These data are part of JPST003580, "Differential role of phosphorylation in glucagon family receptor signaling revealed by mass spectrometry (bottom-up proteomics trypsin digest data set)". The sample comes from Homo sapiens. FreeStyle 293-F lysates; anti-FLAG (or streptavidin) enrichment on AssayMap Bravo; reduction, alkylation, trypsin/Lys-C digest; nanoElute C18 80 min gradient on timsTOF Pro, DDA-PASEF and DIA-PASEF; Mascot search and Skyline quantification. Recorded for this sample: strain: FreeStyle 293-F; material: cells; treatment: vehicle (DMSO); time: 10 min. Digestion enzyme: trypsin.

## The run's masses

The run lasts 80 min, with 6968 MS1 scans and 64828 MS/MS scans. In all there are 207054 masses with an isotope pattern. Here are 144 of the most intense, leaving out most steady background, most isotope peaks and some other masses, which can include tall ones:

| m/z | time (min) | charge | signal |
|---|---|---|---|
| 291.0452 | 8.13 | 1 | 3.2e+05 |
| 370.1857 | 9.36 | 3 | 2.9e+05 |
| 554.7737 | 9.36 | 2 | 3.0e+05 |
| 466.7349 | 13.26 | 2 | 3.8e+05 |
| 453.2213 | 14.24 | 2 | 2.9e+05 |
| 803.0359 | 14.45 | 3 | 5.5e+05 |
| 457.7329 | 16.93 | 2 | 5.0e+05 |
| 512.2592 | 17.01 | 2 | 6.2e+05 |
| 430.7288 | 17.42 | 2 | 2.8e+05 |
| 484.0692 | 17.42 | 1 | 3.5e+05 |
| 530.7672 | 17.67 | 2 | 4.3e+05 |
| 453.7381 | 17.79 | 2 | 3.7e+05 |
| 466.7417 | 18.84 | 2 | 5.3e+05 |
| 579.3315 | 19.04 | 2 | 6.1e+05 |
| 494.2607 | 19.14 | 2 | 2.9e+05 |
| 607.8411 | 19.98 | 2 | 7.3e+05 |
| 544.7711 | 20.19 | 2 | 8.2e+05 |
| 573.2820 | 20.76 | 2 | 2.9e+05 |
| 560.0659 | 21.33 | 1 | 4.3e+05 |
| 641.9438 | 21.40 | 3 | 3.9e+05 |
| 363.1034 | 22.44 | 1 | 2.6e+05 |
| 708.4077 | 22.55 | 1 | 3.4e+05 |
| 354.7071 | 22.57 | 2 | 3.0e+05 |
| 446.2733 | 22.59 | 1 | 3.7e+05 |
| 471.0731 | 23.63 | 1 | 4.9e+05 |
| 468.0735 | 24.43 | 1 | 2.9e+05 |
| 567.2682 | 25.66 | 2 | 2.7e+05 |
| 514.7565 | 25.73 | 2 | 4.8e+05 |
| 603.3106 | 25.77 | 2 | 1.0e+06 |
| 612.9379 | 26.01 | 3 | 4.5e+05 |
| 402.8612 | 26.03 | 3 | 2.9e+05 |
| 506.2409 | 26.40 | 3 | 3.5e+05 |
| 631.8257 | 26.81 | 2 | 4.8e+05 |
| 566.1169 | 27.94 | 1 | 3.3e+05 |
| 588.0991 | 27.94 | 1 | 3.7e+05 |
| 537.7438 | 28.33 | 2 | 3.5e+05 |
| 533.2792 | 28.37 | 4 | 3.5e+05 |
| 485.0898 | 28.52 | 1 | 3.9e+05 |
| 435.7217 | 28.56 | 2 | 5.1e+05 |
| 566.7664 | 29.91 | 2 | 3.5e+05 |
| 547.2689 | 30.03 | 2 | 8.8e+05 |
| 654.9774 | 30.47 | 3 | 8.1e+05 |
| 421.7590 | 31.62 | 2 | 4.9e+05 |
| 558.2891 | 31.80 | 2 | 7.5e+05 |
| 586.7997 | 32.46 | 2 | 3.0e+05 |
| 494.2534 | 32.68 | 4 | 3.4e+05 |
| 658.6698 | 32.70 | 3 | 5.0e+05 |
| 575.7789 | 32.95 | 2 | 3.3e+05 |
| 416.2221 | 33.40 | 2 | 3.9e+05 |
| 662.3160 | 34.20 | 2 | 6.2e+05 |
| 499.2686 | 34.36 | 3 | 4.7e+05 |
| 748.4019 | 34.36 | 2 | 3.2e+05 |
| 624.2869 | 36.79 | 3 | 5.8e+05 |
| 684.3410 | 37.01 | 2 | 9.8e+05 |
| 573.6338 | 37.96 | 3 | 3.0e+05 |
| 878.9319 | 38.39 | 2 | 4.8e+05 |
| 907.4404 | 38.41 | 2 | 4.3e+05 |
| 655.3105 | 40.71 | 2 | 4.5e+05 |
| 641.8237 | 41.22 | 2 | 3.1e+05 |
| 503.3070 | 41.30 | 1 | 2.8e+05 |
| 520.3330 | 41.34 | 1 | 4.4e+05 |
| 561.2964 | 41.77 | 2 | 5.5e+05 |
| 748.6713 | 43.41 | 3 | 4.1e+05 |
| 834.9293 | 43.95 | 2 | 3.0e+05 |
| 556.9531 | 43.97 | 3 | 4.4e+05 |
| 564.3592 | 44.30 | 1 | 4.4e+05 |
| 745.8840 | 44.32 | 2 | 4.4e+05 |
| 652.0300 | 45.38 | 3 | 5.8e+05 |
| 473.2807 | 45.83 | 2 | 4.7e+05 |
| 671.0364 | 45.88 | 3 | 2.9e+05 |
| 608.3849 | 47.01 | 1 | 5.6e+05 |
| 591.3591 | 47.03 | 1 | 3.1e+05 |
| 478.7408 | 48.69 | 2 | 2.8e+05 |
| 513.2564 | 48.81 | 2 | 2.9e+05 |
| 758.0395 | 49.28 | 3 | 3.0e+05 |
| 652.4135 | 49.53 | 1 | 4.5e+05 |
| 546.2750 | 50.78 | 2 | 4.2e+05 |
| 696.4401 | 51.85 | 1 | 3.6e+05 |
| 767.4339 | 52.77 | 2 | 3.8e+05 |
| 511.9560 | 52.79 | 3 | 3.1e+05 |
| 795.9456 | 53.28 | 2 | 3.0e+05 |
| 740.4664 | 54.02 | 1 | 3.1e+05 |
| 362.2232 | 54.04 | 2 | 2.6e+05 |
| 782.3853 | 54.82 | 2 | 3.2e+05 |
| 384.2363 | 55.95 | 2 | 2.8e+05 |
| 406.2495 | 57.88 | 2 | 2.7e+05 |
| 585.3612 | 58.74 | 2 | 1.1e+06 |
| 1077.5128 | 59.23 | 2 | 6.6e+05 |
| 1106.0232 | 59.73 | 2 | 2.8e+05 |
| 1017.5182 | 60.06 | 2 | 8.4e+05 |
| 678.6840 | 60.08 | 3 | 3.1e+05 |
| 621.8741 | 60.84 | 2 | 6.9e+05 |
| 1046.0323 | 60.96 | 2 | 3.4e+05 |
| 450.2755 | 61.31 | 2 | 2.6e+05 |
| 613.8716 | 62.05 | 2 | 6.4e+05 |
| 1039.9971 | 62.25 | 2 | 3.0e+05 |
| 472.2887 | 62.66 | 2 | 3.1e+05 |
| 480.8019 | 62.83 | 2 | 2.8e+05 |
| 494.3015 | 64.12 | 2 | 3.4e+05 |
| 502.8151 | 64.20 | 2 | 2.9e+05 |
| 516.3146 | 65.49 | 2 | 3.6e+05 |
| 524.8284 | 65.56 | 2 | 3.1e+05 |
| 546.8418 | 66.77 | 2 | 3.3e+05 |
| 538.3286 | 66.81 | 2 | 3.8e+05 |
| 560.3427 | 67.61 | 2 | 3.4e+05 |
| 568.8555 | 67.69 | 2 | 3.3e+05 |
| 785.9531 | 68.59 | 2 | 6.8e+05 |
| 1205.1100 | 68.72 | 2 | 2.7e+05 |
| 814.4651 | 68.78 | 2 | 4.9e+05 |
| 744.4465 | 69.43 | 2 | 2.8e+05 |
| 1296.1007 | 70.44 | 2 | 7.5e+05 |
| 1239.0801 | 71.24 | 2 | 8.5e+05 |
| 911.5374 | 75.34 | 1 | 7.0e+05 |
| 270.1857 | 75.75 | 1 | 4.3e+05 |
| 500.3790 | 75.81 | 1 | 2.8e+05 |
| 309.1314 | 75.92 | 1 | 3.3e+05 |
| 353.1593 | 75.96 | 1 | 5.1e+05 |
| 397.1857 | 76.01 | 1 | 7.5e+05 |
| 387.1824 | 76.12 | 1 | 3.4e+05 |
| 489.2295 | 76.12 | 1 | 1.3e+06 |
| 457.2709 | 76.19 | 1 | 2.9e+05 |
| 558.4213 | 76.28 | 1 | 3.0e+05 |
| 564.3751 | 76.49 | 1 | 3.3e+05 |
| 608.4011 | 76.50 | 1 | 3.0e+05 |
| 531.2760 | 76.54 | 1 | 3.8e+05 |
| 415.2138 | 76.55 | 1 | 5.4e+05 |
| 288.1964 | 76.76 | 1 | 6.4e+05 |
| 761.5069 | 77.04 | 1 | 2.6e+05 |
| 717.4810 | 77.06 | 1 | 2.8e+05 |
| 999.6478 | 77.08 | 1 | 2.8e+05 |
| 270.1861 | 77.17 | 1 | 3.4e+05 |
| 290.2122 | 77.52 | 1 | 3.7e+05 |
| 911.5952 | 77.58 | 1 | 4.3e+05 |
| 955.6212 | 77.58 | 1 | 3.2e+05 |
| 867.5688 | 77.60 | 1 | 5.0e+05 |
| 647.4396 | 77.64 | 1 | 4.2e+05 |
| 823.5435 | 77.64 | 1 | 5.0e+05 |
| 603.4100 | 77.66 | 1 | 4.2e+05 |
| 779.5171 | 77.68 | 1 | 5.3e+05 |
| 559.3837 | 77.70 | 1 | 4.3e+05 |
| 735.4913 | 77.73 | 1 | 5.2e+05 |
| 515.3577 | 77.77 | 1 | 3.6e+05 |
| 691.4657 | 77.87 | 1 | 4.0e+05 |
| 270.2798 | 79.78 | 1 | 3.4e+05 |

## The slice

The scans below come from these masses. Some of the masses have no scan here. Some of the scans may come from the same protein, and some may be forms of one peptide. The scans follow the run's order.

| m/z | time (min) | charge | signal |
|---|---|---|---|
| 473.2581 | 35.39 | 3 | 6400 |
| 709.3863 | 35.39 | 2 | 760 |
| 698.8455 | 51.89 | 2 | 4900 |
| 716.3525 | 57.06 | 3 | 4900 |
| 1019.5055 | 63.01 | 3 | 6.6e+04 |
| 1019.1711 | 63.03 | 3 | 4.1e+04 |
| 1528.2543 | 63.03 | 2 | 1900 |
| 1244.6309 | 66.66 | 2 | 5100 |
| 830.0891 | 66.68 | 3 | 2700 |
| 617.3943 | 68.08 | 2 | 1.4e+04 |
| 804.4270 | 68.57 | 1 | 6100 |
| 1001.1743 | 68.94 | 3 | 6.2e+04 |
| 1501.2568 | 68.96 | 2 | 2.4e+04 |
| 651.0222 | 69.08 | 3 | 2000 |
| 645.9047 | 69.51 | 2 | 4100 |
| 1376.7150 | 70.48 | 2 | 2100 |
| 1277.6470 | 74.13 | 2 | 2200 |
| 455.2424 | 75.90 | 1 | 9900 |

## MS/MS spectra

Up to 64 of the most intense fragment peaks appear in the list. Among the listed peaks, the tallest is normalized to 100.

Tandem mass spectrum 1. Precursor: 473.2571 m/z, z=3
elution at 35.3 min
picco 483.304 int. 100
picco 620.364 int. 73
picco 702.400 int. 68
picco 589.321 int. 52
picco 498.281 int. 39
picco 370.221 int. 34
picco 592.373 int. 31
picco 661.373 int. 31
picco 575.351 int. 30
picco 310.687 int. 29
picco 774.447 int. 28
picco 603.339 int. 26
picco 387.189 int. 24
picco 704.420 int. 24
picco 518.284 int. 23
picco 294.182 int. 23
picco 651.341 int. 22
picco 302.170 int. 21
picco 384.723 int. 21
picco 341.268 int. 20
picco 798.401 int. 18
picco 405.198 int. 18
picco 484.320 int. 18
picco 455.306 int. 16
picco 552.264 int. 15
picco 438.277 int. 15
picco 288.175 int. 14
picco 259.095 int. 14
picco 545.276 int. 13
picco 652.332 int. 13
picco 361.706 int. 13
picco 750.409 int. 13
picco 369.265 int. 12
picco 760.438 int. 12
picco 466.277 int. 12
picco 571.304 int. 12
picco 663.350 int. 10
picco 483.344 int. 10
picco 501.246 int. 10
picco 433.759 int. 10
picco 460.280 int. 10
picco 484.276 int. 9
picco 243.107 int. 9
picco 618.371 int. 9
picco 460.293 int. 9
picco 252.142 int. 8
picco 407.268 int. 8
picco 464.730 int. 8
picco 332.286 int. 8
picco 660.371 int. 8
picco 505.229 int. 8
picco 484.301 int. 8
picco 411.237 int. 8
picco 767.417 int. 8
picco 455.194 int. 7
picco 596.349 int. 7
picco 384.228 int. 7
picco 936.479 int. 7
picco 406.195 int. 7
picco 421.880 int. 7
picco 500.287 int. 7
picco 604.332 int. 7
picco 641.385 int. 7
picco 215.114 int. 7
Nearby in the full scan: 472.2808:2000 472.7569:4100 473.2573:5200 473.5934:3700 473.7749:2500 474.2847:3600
Best candidate: RLVNHFVEEFK
Confidence: secure, 99%
Also possible: nothing close
Source protein: Heat shock 70 kDa protein 1A (HSPA1A, P0DMV8)
Annotation: y2 at 294.182 | b5-NH3^2 at 302.170 | b5^2 at 310.687 | a3 at 341.268 | b3 at 369.265 | y3-NH3 at 406.195 | b7^2 at 433.759 | b4-NH3 at 466.277 | b4 at 483.304 | b8^2 at 498.281 | internal FVEE at 505.229 | y4 at 552.264 | a5 at 592.373 | b5-NH3 at 603.339 | b5 at 620.364 | y5 at 651.341 | b6-NH3 at 750.409 | b6 at 767.417 | y6 at 798.401

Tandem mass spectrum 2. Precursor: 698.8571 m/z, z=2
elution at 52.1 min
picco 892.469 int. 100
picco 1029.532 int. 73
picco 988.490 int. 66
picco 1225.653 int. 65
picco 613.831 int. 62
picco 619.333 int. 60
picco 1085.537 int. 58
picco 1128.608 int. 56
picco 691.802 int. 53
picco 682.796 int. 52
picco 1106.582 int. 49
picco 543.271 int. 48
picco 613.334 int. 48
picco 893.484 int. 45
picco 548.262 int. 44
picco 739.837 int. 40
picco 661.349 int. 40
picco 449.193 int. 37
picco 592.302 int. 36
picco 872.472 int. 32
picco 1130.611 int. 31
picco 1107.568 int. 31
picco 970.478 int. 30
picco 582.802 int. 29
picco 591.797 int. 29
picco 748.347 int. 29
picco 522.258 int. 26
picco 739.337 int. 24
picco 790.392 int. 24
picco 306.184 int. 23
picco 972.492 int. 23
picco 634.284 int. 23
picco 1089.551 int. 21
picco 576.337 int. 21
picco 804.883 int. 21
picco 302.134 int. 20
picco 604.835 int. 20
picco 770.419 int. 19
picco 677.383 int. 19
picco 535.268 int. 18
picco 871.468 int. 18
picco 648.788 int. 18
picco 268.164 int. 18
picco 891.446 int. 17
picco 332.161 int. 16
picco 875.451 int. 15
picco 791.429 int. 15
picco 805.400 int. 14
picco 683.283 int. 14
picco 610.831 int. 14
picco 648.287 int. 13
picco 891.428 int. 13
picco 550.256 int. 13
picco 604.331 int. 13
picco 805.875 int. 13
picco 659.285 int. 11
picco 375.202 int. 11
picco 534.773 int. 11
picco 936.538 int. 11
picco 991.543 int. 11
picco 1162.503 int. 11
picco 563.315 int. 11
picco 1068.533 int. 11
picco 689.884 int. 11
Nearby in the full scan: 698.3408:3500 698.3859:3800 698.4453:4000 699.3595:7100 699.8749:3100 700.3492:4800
Best candidate: ALEQYLKTC(+57.02)NR as its M+1 isotope
Confidence: outside chance, 20%
Also possible: SKIKALADSM(+15.99)SVM (outside chance, 5%)
The evidence is split between these peptides.
Source protein: Dynein axonemal heavy chain 7 (DNAH7, Q8WXX0), if the peptide is right
Annotation, assuming the first: y3 at 449.193 | y6 at 791.429 | b9-H2O at 1089.551 | b9 at 1107.568

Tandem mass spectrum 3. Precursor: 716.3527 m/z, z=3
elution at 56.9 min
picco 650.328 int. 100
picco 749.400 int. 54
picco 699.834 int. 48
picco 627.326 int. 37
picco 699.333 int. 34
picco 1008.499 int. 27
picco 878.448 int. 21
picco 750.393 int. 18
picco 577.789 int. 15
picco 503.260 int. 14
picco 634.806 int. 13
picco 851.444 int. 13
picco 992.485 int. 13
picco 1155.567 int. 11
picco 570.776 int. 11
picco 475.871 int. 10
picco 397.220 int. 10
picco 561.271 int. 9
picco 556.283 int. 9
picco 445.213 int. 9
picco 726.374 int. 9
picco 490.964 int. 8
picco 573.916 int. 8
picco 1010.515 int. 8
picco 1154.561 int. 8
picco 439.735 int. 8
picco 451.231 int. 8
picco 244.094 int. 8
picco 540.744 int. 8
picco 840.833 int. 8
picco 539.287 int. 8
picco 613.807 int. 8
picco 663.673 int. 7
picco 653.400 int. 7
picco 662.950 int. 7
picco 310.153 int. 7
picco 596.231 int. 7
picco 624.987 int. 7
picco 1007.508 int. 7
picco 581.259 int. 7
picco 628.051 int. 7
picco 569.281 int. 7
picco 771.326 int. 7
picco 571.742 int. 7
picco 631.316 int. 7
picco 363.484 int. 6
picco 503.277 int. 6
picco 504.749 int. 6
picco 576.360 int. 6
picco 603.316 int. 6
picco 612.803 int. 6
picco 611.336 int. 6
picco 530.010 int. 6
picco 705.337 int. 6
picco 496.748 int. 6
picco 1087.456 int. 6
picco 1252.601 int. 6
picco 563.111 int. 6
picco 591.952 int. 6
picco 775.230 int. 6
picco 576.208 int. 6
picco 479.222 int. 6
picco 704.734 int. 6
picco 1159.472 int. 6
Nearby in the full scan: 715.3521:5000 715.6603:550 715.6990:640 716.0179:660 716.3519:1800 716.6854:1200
Best candidate: unidentified

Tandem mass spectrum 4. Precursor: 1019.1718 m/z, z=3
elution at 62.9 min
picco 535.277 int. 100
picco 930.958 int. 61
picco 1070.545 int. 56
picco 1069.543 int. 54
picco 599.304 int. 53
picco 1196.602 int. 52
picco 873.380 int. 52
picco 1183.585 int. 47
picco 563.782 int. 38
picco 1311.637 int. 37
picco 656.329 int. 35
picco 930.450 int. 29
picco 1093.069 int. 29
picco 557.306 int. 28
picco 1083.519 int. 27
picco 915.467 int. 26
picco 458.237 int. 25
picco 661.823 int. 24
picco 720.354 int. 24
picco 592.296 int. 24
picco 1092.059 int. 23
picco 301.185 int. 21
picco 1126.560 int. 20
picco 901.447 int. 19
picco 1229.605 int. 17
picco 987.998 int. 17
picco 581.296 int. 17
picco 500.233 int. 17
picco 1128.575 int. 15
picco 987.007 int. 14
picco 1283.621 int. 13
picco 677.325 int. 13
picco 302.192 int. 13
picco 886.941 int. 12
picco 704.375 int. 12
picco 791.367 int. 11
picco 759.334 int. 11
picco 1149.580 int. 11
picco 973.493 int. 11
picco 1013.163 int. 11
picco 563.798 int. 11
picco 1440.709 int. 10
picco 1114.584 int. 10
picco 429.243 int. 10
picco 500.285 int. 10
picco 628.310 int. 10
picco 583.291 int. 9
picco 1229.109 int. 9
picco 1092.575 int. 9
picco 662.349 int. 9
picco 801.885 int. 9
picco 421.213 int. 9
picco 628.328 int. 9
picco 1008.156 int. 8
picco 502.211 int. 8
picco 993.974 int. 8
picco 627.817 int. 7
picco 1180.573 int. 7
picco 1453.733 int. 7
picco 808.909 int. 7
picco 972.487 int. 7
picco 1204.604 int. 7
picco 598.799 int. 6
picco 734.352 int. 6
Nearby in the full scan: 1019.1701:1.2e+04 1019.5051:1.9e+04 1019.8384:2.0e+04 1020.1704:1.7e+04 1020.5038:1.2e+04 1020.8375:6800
Best candidate: ELEQVC(+57.02)NPIISGLYQGAGGPGPGGFGAQGPK
Confidence: secure, 99%
Also possible: nothing close
Source protein: Heat shock 70 kDa protein 1A (HSPA1A, P0DMV8)
Annotation: y3 at 301.185 | y4 at 429.243 | y10^2 at 458.237 | b4 at 500.233 | y5 at 500.285 | internal QVC(+57.02)N at 502.211 | y12^2 at 535.277 | y6 at 557.306 | y13^2 at 563.782 | b5-H2O at 581.296 | y14^2 at 592.296 | b5 at 599.304 | y15^2 at 627.817 | y16^2 at 656.329 | y7 at 704.375 | y17^2 at 720.354 | b6 at 759.334 | y18^2 at 801.885 | b7 at 873.380 | y20^2 at 886.941 | y10 at 915.467 | y21^2 at 930.450 | y21^2 M+1 at 930.958 | y11 at 972.487 | y22^2 at 987.007 | prec-H2O^3 at 1013.163 | y12 at 1069.543 | y12 M+1 at 1070.545 | b9 at 1083.519 | y24^2 at 1092.059 | y13 at 1126.560 | y14 at 1183.585 | b10 at 1196.602 | y26^2 at 1229.109 | y26^2 M+1 at 1229.605 | b11 at 1283.621 | y16 at 1311.637 | b13 at 1453.733

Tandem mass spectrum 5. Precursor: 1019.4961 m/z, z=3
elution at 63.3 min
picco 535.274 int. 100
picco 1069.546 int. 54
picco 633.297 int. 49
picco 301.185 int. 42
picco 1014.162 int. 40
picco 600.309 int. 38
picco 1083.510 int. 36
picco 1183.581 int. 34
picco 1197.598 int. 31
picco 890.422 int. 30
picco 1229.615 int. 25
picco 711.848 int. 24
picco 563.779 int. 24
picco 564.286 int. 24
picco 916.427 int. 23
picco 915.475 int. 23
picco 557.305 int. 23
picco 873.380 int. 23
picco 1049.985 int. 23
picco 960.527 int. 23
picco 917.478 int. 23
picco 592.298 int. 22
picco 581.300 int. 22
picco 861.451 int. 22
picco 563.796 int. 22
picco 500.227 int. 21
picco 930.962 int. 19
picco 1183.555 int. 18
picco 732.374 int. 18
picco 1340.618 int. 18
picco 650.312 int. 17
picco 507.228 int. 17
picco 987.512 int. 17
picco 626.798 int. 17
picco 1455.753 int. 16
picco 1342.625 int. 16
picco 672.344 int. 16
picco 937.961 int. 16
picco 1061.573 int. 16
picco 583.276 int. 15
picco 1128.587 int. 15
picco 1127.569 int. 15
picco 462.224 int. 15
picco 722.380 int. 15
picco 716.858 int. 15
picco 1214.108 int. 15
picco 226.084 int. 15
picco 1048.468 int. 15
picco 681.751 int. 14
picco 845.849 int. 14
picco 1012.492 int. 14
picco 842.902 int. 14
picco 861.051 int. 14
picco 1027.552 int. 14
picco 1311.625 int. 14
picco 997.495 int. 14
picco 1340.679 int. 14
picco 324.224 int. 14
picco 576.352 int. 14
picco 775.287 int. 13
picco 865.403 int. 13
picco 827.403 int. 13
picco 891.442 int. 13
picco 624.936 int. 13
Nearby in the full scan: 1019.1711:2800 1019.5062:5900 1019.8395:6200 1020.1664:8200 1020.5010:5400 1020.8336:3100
Compared with scan 4, the neutral mass is about 0.97 Da heavier. The peaks in common include scan 4's y6, y10, y12, y12^2, y13^2, y14, y14^2 and y16. Shifted by that mass, divided by the ion's charge: scan 4's y26^2 to 1229.615.
Best candidate: ELEQVC(+57.02)NPIISGLYQ(+0.98)GAGGPGPGGFGAQGPK
Confidence: uncertain, 60%
Also possible: ELEQVC(+57.02)NPIISGLYQGAGGPGPGGFGAQGPK as its M+1 isotope (outside chance, 20%)
Either deamidation, or the instrument picked a heavier isotope.
Source protein: Heat shock 70 kDa protein 1A (HSPA1A, P0DMV8), if the peptide is right
Annotation, assuming the first: y3 at 301.185 | b4 at 500.227 | y12^2 at 535.274 | y6 at 557.305 | y13^2 at 563.779 | y13^2 M+1 at 564.286 | b5-H2O at 581.300 | y14^2 at 592.298 | b7 at 873.380 | y10 at 915.475 | y21^2 at 930.962 | y12 at 1069.546 | b9 at 1083.510 | y14 at 1183.581 | y26^2 at 1229.615 | y16 at 1311.625

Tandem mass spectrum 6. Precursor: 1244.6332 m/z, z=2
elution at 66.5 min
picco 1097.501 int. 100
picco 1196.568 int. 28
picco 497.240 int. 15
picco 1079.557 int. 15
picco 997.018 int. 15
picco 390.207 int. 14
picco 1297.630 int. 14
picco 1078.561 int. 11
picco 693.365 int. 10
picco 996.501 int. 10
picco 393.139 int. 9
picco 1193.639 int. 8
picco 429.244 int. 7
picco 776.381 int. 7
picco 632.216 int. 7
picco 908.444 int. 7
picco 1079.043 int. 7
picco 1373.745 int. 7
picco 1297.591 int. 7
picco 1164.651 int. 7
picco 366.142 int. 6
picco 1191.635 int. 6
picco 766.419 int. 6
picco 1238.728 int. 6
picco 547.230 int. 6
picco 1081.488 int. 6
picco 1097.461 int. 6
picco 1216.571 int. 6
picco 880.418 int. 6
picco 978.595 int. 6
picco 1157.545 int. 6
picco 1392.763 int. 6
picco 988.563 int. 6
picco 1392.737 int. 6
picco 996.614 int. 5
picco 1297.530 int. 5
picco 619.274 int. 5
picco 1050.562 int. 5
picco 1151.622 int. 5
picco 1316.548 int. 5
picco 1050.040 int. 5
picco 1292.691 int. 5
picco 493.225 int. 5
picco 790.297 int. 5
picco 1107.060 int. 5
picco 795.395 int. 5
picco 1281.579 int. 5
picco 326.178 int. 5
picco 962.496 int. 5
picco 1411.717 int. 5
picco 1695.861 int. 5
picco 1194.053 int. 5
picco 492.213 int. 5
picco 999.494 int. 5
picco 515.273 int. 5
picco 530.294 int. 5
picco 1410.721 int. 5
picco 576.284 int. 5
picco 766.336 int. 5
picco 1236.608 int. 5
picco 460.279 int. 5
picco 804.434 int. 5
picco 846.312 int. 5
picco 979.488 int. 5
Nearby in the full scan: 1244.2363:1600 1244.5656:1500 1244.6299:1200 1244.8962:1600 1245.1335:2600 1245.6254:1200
Best candidate: YLGYPVTNAVITVPAYFNDSQR
Confidence: secure, 99%
Also possible: nothing close
Source protein: Heat shock 70 kDa protein 1A (HSPA1A, P0DMV8)
Annotation: y3 at 390.207 | b4 at 497.240 | b5-H2O at 576.284 | y5 at 619.274 | b6 at 693.365 | y6 at 766.336 | b8 at 908.444 | b9 at 979.488 | y18^2 at 996.501 | a10 at 1050.562 | b10 at 1078.561 | b10 M+1 at 1079.557 | y9 at 1097.501 | b11 at 1191.635 | y10 at 1196.568 | b12 at 1292.691 | y11 at 1297.630 | b13-H2O at 1373.745 | y12 at 1410.721 | y12 M+1 at 1411.717

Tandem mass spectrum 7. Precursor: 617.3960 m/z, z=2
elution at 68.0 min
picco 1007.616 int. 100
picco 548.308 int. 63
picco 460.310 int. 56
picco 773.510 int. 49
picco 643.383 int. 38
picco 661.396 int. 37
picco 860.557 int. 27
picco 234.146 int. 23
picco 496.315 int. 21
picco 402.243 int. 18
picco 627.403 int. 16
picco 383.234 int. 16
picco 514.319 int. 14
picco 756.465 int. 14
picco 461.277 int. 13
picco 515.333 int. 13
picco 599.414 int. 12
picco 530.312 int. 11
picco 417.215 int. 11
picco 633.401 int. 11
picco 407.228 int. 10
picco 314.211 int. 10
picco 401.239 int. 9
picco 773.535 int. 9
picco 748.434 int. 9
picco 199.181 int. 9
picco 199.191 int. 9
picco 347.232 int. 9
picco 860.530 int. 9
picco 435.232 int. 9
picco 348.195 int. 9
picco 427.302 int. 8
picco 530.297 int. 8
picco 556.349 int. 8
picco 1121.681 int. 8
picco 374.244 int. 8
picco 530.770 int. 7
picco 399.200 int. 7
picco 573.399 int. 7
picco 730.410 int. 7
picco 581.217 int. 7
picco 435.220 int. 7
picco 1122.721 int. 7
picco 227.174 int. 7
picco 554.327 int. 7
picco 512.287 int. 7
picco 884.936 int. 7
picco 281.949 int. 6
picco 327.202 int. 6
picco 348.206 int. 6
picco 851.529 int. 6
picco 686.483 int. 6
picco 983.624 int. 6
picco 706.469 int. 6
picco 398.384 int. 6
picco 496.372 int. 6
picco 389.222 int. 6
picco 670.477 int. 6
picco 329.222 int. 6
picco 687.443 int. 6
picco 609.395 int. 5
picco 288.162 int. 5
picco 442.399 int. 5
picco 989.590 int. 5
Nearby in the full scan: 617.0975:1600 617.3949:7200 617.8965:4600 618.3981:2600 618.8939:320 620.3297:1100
Best candidate: ILFSSLILISK
Confidence: secure, 99%
Also possible: nothing close
Source protein: Exportin-2 (CSE1L, P55060)
Annotation: a2 at 199.181 | b2 at 227.174 | y2 at 234.146 | y3-H2O at 329.222 | y3 at 347.232 | internal LFS at 348.195 | b3 at 374.244 | internal SSLI at 401.239 | y4 at 460.310 | b4 at 461.277 | b5-H2O at 530.297 | b5 at 548.308 | y5 at 573.399 | a6 at 633.401 | b6-H2O at 643.383 | b6 at 661.396 | y6 at 686.483 | b7-H2O at 756.465 | y7 at 773.510 | y8 at 860.557 | y9-H2O at 989.590 | y9 at 1007.616

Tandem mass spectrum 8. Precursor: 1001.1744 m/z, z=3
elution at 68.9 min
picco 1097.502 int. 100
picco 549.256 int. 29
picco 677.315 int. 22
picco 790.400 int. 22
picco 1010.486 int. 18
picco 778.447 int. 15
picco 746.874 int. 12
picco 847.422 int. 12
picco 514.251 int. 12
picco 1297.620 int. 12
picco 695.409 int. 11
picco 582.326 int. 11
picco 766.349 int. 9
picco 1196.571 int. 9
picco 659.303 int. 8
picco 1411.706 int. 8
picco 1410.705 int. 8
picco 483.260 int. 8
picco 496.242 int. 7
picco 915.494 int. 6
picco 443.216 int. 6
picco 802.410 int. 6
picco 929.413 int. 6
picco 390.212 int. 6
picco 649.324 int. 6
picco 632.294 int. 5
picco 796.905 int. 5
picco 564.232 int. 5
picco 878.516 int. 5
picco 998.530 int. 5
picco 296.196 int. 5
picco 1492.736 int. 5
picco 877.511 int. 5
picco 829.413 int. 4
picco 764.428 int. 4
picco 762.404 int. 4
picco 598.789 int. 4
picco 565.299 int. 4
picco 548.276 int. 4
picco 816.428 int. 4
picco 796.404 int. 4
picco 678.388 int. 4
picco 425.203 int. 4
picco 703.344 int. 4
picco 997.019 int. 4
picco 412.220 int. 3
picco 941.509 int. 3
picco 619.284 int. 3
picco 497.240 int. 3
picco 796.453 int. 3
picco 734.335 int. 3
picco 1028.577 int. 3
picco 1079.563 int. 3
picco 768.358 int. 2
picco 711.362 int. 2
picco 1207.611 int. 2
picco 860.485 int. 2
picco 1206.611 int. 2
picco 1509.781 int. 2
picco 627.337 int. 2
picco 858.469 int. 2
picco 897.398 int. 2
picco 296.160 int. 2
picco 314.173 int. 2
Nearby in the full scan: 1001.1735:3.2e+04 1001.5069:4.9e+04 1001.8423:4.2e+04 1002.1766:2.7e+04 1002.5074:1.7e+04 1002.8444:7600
Relative to scan 6, the neutral mass is about 513.25 Da heavier. Shared peaks include that scan's y3, y5, y6, y9, y10, y11 and y12. Moved by the same mass: that scan's b4 to 1010.486 (b9 here), b6 to 1206.611 (b11 here), b9 to 1492.736 (b14 here).
Best candidate: EIAEAYLGYPVTNAVITVPAYFNDSQR
Confidence: secure, 99%
Also possible: nothing close
Source protein: Heat shock 70 kDa protein 1A (HSPA1A, P0DMV8)
Annotation: b3-H2O at 296.160 | b3 at 314.173 | y3 at 390.212 | internal PVTN at 412.220 | b4-H2O at 425.203 | b4 at 443.216 | internal PVTNA at 483.260 | b5-H2O at 496.242 | internal YLGY at 497.240 | b5 at 514.251 | y9^2 at 549.256 | internal PVTNAV at 582.326 | y10^2 at 598.789 | y5 at 619.284 | a6 at 649.324 | b6-H2O at 659.303 | b6 at 677.315 | y13-NH3^2 at 746.874 | a7 at 762.404 | y6 at 766.349 | b7 at 790.400 | b8-H2O at 829.413 | b8 at 847.422 | y7 at 929.413 | b9 at 1010.486 | y9 at 1097.502 | y10 at 1196.571 | b11 at 1206.611 | b11 M+1 at 1207.611 | y11 at 1297.620 | y12 at 1410.705 | y12 M+1 at 1411.706 | b14 at 1492.736 | y13 at 1509.781

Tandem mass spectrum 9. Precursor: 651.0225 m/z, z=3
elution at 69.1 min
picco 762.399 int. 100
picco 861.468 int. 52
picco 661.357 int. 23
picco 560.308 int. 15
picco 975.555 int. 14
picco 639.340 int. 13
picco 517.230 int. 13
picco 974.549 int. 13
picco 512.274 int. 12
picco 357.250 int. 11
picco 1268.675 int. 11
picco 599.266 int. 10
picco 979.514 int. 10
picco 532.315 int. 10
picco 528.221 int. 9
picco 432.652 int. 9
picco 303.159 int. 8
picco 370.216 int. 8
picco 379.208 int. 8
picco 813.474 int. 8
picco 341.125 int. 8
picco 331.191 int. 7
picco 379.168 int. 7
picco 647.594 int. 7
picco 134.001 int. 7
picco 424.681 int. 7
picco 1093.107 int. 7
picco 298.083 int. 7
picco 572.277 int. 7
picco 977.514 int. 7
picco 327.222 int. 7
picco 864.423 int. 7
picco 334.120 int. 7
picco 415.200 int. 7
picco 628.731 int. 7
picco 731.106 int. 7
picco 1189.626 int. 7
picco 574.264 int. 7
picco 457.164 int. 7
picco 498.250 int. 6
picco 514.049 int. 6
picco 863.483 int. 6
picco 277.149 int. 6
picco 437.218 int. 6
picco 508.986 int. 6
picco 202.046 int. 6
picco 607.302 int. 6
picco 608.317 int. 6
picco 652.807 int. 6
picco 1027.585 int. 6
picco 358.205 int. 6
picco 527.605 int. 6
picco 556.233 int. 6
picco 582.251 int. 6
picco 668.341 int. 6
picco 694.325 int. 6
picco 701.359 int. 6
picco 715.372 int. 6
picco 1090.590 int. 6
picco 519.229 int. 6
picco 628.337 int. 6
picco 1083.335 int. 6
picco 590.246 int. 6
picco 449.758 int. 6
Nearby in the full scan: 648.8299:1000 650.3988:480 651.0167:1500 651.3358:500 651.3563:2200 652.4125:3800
Best candidate: FVTAIW(+31.99)NLLVTTGQEVK
Confidence: uncertain, 40%
Also possible: nothing close
Source protein: Exportin-2 (CSE1L, P55060), if the peptide is right
Annotation: b5 at 532.315 | y5 at 560.308 | y6 at 661.357 | y12-H2O^2 at 701.359 | y7 at 762.399 | y8 at 861.468 | b7 at 864.423 | y9 at 974.549 | y9 M+1 at 975.555 | b8 at 977.514 | b9 at 1090.590

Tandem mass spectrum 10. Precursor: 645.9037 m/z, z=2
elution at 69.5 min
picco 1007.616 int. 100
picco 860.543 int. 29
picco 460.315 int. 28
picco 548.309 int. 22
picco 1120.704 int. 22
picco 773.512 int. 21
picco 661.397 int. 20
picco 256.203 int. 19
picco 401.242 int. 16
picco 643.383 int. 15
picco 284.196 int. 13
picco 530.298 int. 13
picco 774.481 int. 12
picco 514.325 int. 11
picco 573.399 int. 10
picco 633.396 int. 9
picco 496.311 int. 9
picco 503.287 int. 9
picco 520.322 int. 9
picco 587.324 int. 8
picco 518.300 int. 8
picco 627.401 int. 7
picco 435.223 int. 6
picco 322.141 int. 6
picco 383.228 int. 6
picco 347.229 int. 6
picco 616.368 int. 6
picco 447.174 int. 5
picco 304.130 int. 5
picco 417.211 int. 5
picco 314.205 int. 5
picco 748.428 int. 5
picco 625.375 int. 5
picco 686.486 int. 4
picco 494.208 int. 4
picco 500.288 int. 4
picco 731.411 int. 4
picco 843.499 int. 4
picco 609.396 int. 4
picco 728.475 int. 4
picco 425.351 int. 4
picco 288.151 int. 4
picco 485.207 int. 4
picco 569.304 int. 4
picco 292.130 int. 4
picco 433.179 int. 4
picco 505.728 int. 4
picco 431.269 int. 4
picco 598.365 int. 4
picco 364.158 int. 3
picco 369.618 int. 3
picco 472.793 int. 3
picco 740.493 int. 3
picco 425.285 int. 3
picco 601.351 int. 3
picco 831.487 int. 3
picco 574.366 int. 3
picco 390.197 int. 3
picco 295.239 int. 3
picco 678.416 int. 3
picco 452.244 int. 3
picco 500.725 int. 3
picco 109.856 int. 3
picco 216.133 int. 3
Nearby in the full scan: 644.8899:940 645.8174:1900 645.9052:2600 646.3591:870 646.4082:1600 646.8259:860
Against scan 7, the neutral mass is about 57.02 Da heavier. The peaks in common include that scan's y3, y4, y5, y6, y7, y8 and y9. Shifted by that mass: scan 7's b2 to 284.196, b3 to 431.269, b4 to 518.300.
Best candidate: (+57.02)-ILFSSLILISK
Confidence: favoured, 80%
Also possible: nothing close
Source protein: Exportin-2 (CSE1L, P55060), if the peptide is right
Annotation: y2-H2O at 216.133 | a2 at 256.203 | b2 at 284.196 | internal FSS-H2O at 304.130 | internal FSS at 322.141 | y3 at 347.229 | internal SSLI at 401.242 | b3 at 431.269 | internal LFSS at 435.223 | y4 at 460.315 | b4-H2O at 500.288 | b4 at 518.300 | y5 at 573.399 | b5-H2O at 587.324 | y6 at 686.486 | y7 at 773.512 | b7 at 831.487 | y8 at 860.543 | y9 at 1007.616 | y10 at 1120.704

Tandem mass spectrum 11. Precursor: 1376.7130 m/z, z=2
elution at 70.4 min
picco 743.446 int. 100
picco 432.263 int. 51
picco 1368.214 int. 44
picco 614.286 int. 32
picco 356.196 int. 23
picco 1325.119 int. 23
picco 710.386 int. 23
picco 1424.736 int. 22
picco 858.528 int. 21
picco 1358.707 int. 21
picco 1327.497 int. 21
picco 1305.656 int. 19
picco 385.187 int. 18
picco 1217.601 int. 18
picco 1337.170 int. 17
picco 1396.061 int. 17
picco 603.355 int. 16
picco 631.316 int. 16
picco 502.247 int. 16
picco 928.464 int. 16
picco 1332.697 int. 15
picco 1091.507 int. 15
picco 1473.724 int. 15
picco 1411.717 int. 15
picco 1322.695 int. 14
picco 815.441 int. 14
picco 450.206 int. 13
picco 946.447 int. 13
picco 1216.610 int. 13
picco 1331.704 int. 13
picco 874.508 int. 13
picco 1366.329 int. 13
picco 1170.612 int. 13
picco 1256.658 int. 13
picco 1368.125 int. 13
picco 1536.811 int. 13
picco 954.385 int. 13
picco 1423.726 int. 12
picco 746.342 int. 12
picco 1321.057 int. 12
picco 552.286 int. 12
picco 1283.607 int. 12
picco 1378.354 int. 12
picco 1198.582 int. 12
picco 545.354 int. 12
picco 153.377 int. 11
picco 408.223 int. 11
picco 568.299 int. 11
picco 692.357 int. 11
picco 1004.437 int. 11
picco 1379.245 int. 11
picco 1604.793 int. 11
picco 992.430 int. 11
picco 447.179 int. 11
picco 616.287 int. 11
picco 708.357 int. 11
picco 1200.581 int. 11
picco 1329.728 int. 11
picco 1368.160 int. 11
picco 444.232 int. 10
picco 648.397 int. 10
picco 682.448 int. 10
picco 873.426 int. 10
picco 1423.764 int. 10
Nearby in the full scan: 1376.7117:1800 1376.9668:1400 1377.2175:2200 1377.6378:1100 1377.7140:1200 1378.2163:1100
Best candidate: QINQFDLSGNVITSSEYLPTLWVK
Confidence: probable, 90%
Also possible: nothing close
Source protein: BOS complex subunit NOMO1 (NOMO1, Q15155) (or a close relative)
Annotation: b3 at 356.196 | y3 at 432.263 | y4 at 545.354 | b5-NH3 at 614.286 | b5 at 631.316 | y6 at 743.446 | b6 at 746.342 | b8-H2O at 928.464 | b8 at 946.447 | b11-H2O at 1198.582 | b11 at 1216.610 | y11-NH3 at 1305.656 | y11 at 1322.695 | prec-NH3^2 at 1368.214 | y12 at 1423.764 | y13 at 1536.811 | b15 at 1604.793

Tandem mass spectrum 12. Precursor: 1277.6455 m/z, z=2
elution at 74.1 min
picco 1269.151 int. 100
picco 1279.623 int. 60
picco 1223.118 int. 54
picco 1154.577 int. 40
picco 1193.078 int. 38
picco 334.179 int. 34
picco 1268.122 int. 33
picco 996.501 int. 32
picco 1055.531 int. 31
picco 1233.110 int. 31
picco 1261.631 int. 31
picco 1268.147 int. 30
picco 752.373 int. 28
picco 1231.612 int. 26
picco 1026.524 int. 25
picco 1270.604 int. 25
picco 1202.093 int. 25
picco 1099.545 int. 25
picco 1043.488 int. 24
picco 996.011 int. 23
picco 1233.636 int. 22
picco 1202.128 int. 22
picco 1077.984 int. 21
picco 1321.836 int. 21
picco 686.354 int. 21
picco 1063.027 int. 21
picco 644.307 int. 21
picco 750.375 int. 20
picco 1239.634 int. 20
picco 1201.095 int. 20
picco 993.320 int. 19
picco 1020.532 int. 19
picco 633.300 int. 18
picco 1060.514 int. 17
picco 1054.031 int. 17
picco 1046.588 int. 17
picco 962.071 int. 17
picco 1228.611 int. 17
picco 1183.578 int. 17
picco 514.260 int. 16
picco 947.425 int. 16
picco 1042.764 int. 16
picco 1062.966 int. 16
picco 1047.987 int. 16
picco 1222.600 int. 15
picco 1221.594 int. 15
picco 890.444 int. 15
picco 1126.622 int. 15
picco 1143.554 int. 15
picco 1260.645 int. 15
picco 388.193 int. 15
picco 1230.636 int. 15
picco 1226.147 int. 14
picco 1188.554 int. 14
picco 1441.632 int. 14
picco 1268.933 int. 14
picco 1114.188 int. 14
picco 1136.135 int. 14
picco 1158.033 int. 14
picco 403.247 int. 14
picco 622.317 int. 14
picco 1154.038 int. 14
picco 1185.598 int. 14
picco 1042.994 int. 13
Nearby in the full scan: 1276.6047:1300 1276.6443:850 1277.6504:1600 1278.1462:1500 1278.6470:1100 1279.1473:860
Best candidate: VPSMVSTSLNAEALQYLQGYLQAA
Confidence: uncertain, 60%
Also possible: nothing close
Source protein: Exportin-2 (CSE1L, P55060), if the peptide is right
Annotation: y6 at 622.317 | y7 at 750.375 | y9 at 1026.524 | y10 at 1154.577 | b13-NH3 at 1270.604

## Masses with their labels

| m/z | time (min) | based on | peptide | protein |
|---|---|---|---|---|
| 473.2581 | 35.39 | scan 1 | RLVNHFVEEFK | HSPA1A |
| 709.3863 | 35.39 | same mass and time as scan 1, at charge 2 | RLVNHFVEEFK | HSPA1A |
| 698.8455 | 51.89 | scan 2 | ALEQYLKTC(+57.02)NR as its M+1 isotope (only a guess) | DNAH7, if the peptide is right |
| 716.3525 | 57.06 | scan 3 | not assigned | - |
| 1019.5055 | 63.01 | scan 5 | ELEQVC(+57.02)NPIISGLYQ(+0.98)GAGGPGPGGFGAQGPK (uncertain) | HSPA1A, if the peptide is right |
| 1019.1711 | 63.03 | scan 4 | ELEQVC(+57.02)NPIISGLYQGAGGPGPGGFGAQGPK | HSPA1A |
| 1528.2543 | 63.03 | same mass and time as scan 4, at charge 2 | ELEQVC(+57.02)NPIISGLYQGAGGPGPGGFGAQGPK | HSPA1A |
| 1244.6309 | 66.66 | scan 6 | YLGYPVTNAVITVPAYFNDSQR | HSPA1A |
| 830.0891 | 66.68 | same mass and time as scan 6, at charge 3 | YLGYPVTNAVITVPAYFNDSQR | HSPA1A |
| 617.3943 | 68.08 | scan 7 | ILFSSLILISK | CSE1L |
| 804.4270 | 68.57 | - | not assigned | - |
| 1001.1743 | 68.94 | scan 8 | EIAEAYLGYPVTNAVITVPAYFNDSQR | HSPA1A |
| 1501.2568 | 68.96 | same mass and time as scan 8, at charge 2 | EIAEAYLGYPVTNAVITVPAYFNDSQR | HSPA1A |
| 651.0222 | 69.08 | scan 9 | FVTAIW(+31.99)NLLVTTGQEVK (only a guess) | CSE1L, if the peptide is right |
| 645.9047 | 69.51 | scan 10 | (+57.02)-ILFSSLILISK (uncertain) | CSE1L, if the peptide is right |
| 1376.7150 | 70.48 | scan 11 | QINQFDLSGNVITSSEYLPTLWVK | NOMO1 (or a close relative) |
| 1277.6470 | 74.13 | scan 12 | VPSMVSTSLNAEALQYLQGYLQAA (uncertain) | CSE1L, if the peptide is right |
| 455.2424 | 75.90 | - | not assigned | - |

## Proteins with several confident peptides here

- Scans 1, 4, 6 and 8: 4 peptides of Heat shock 70 kDa protein 1A (HSPA1A, P0DMV8). These scans cover residues 129-155, 236-246 and 598-628 of its 641 residues. Scan 5 may belong here too.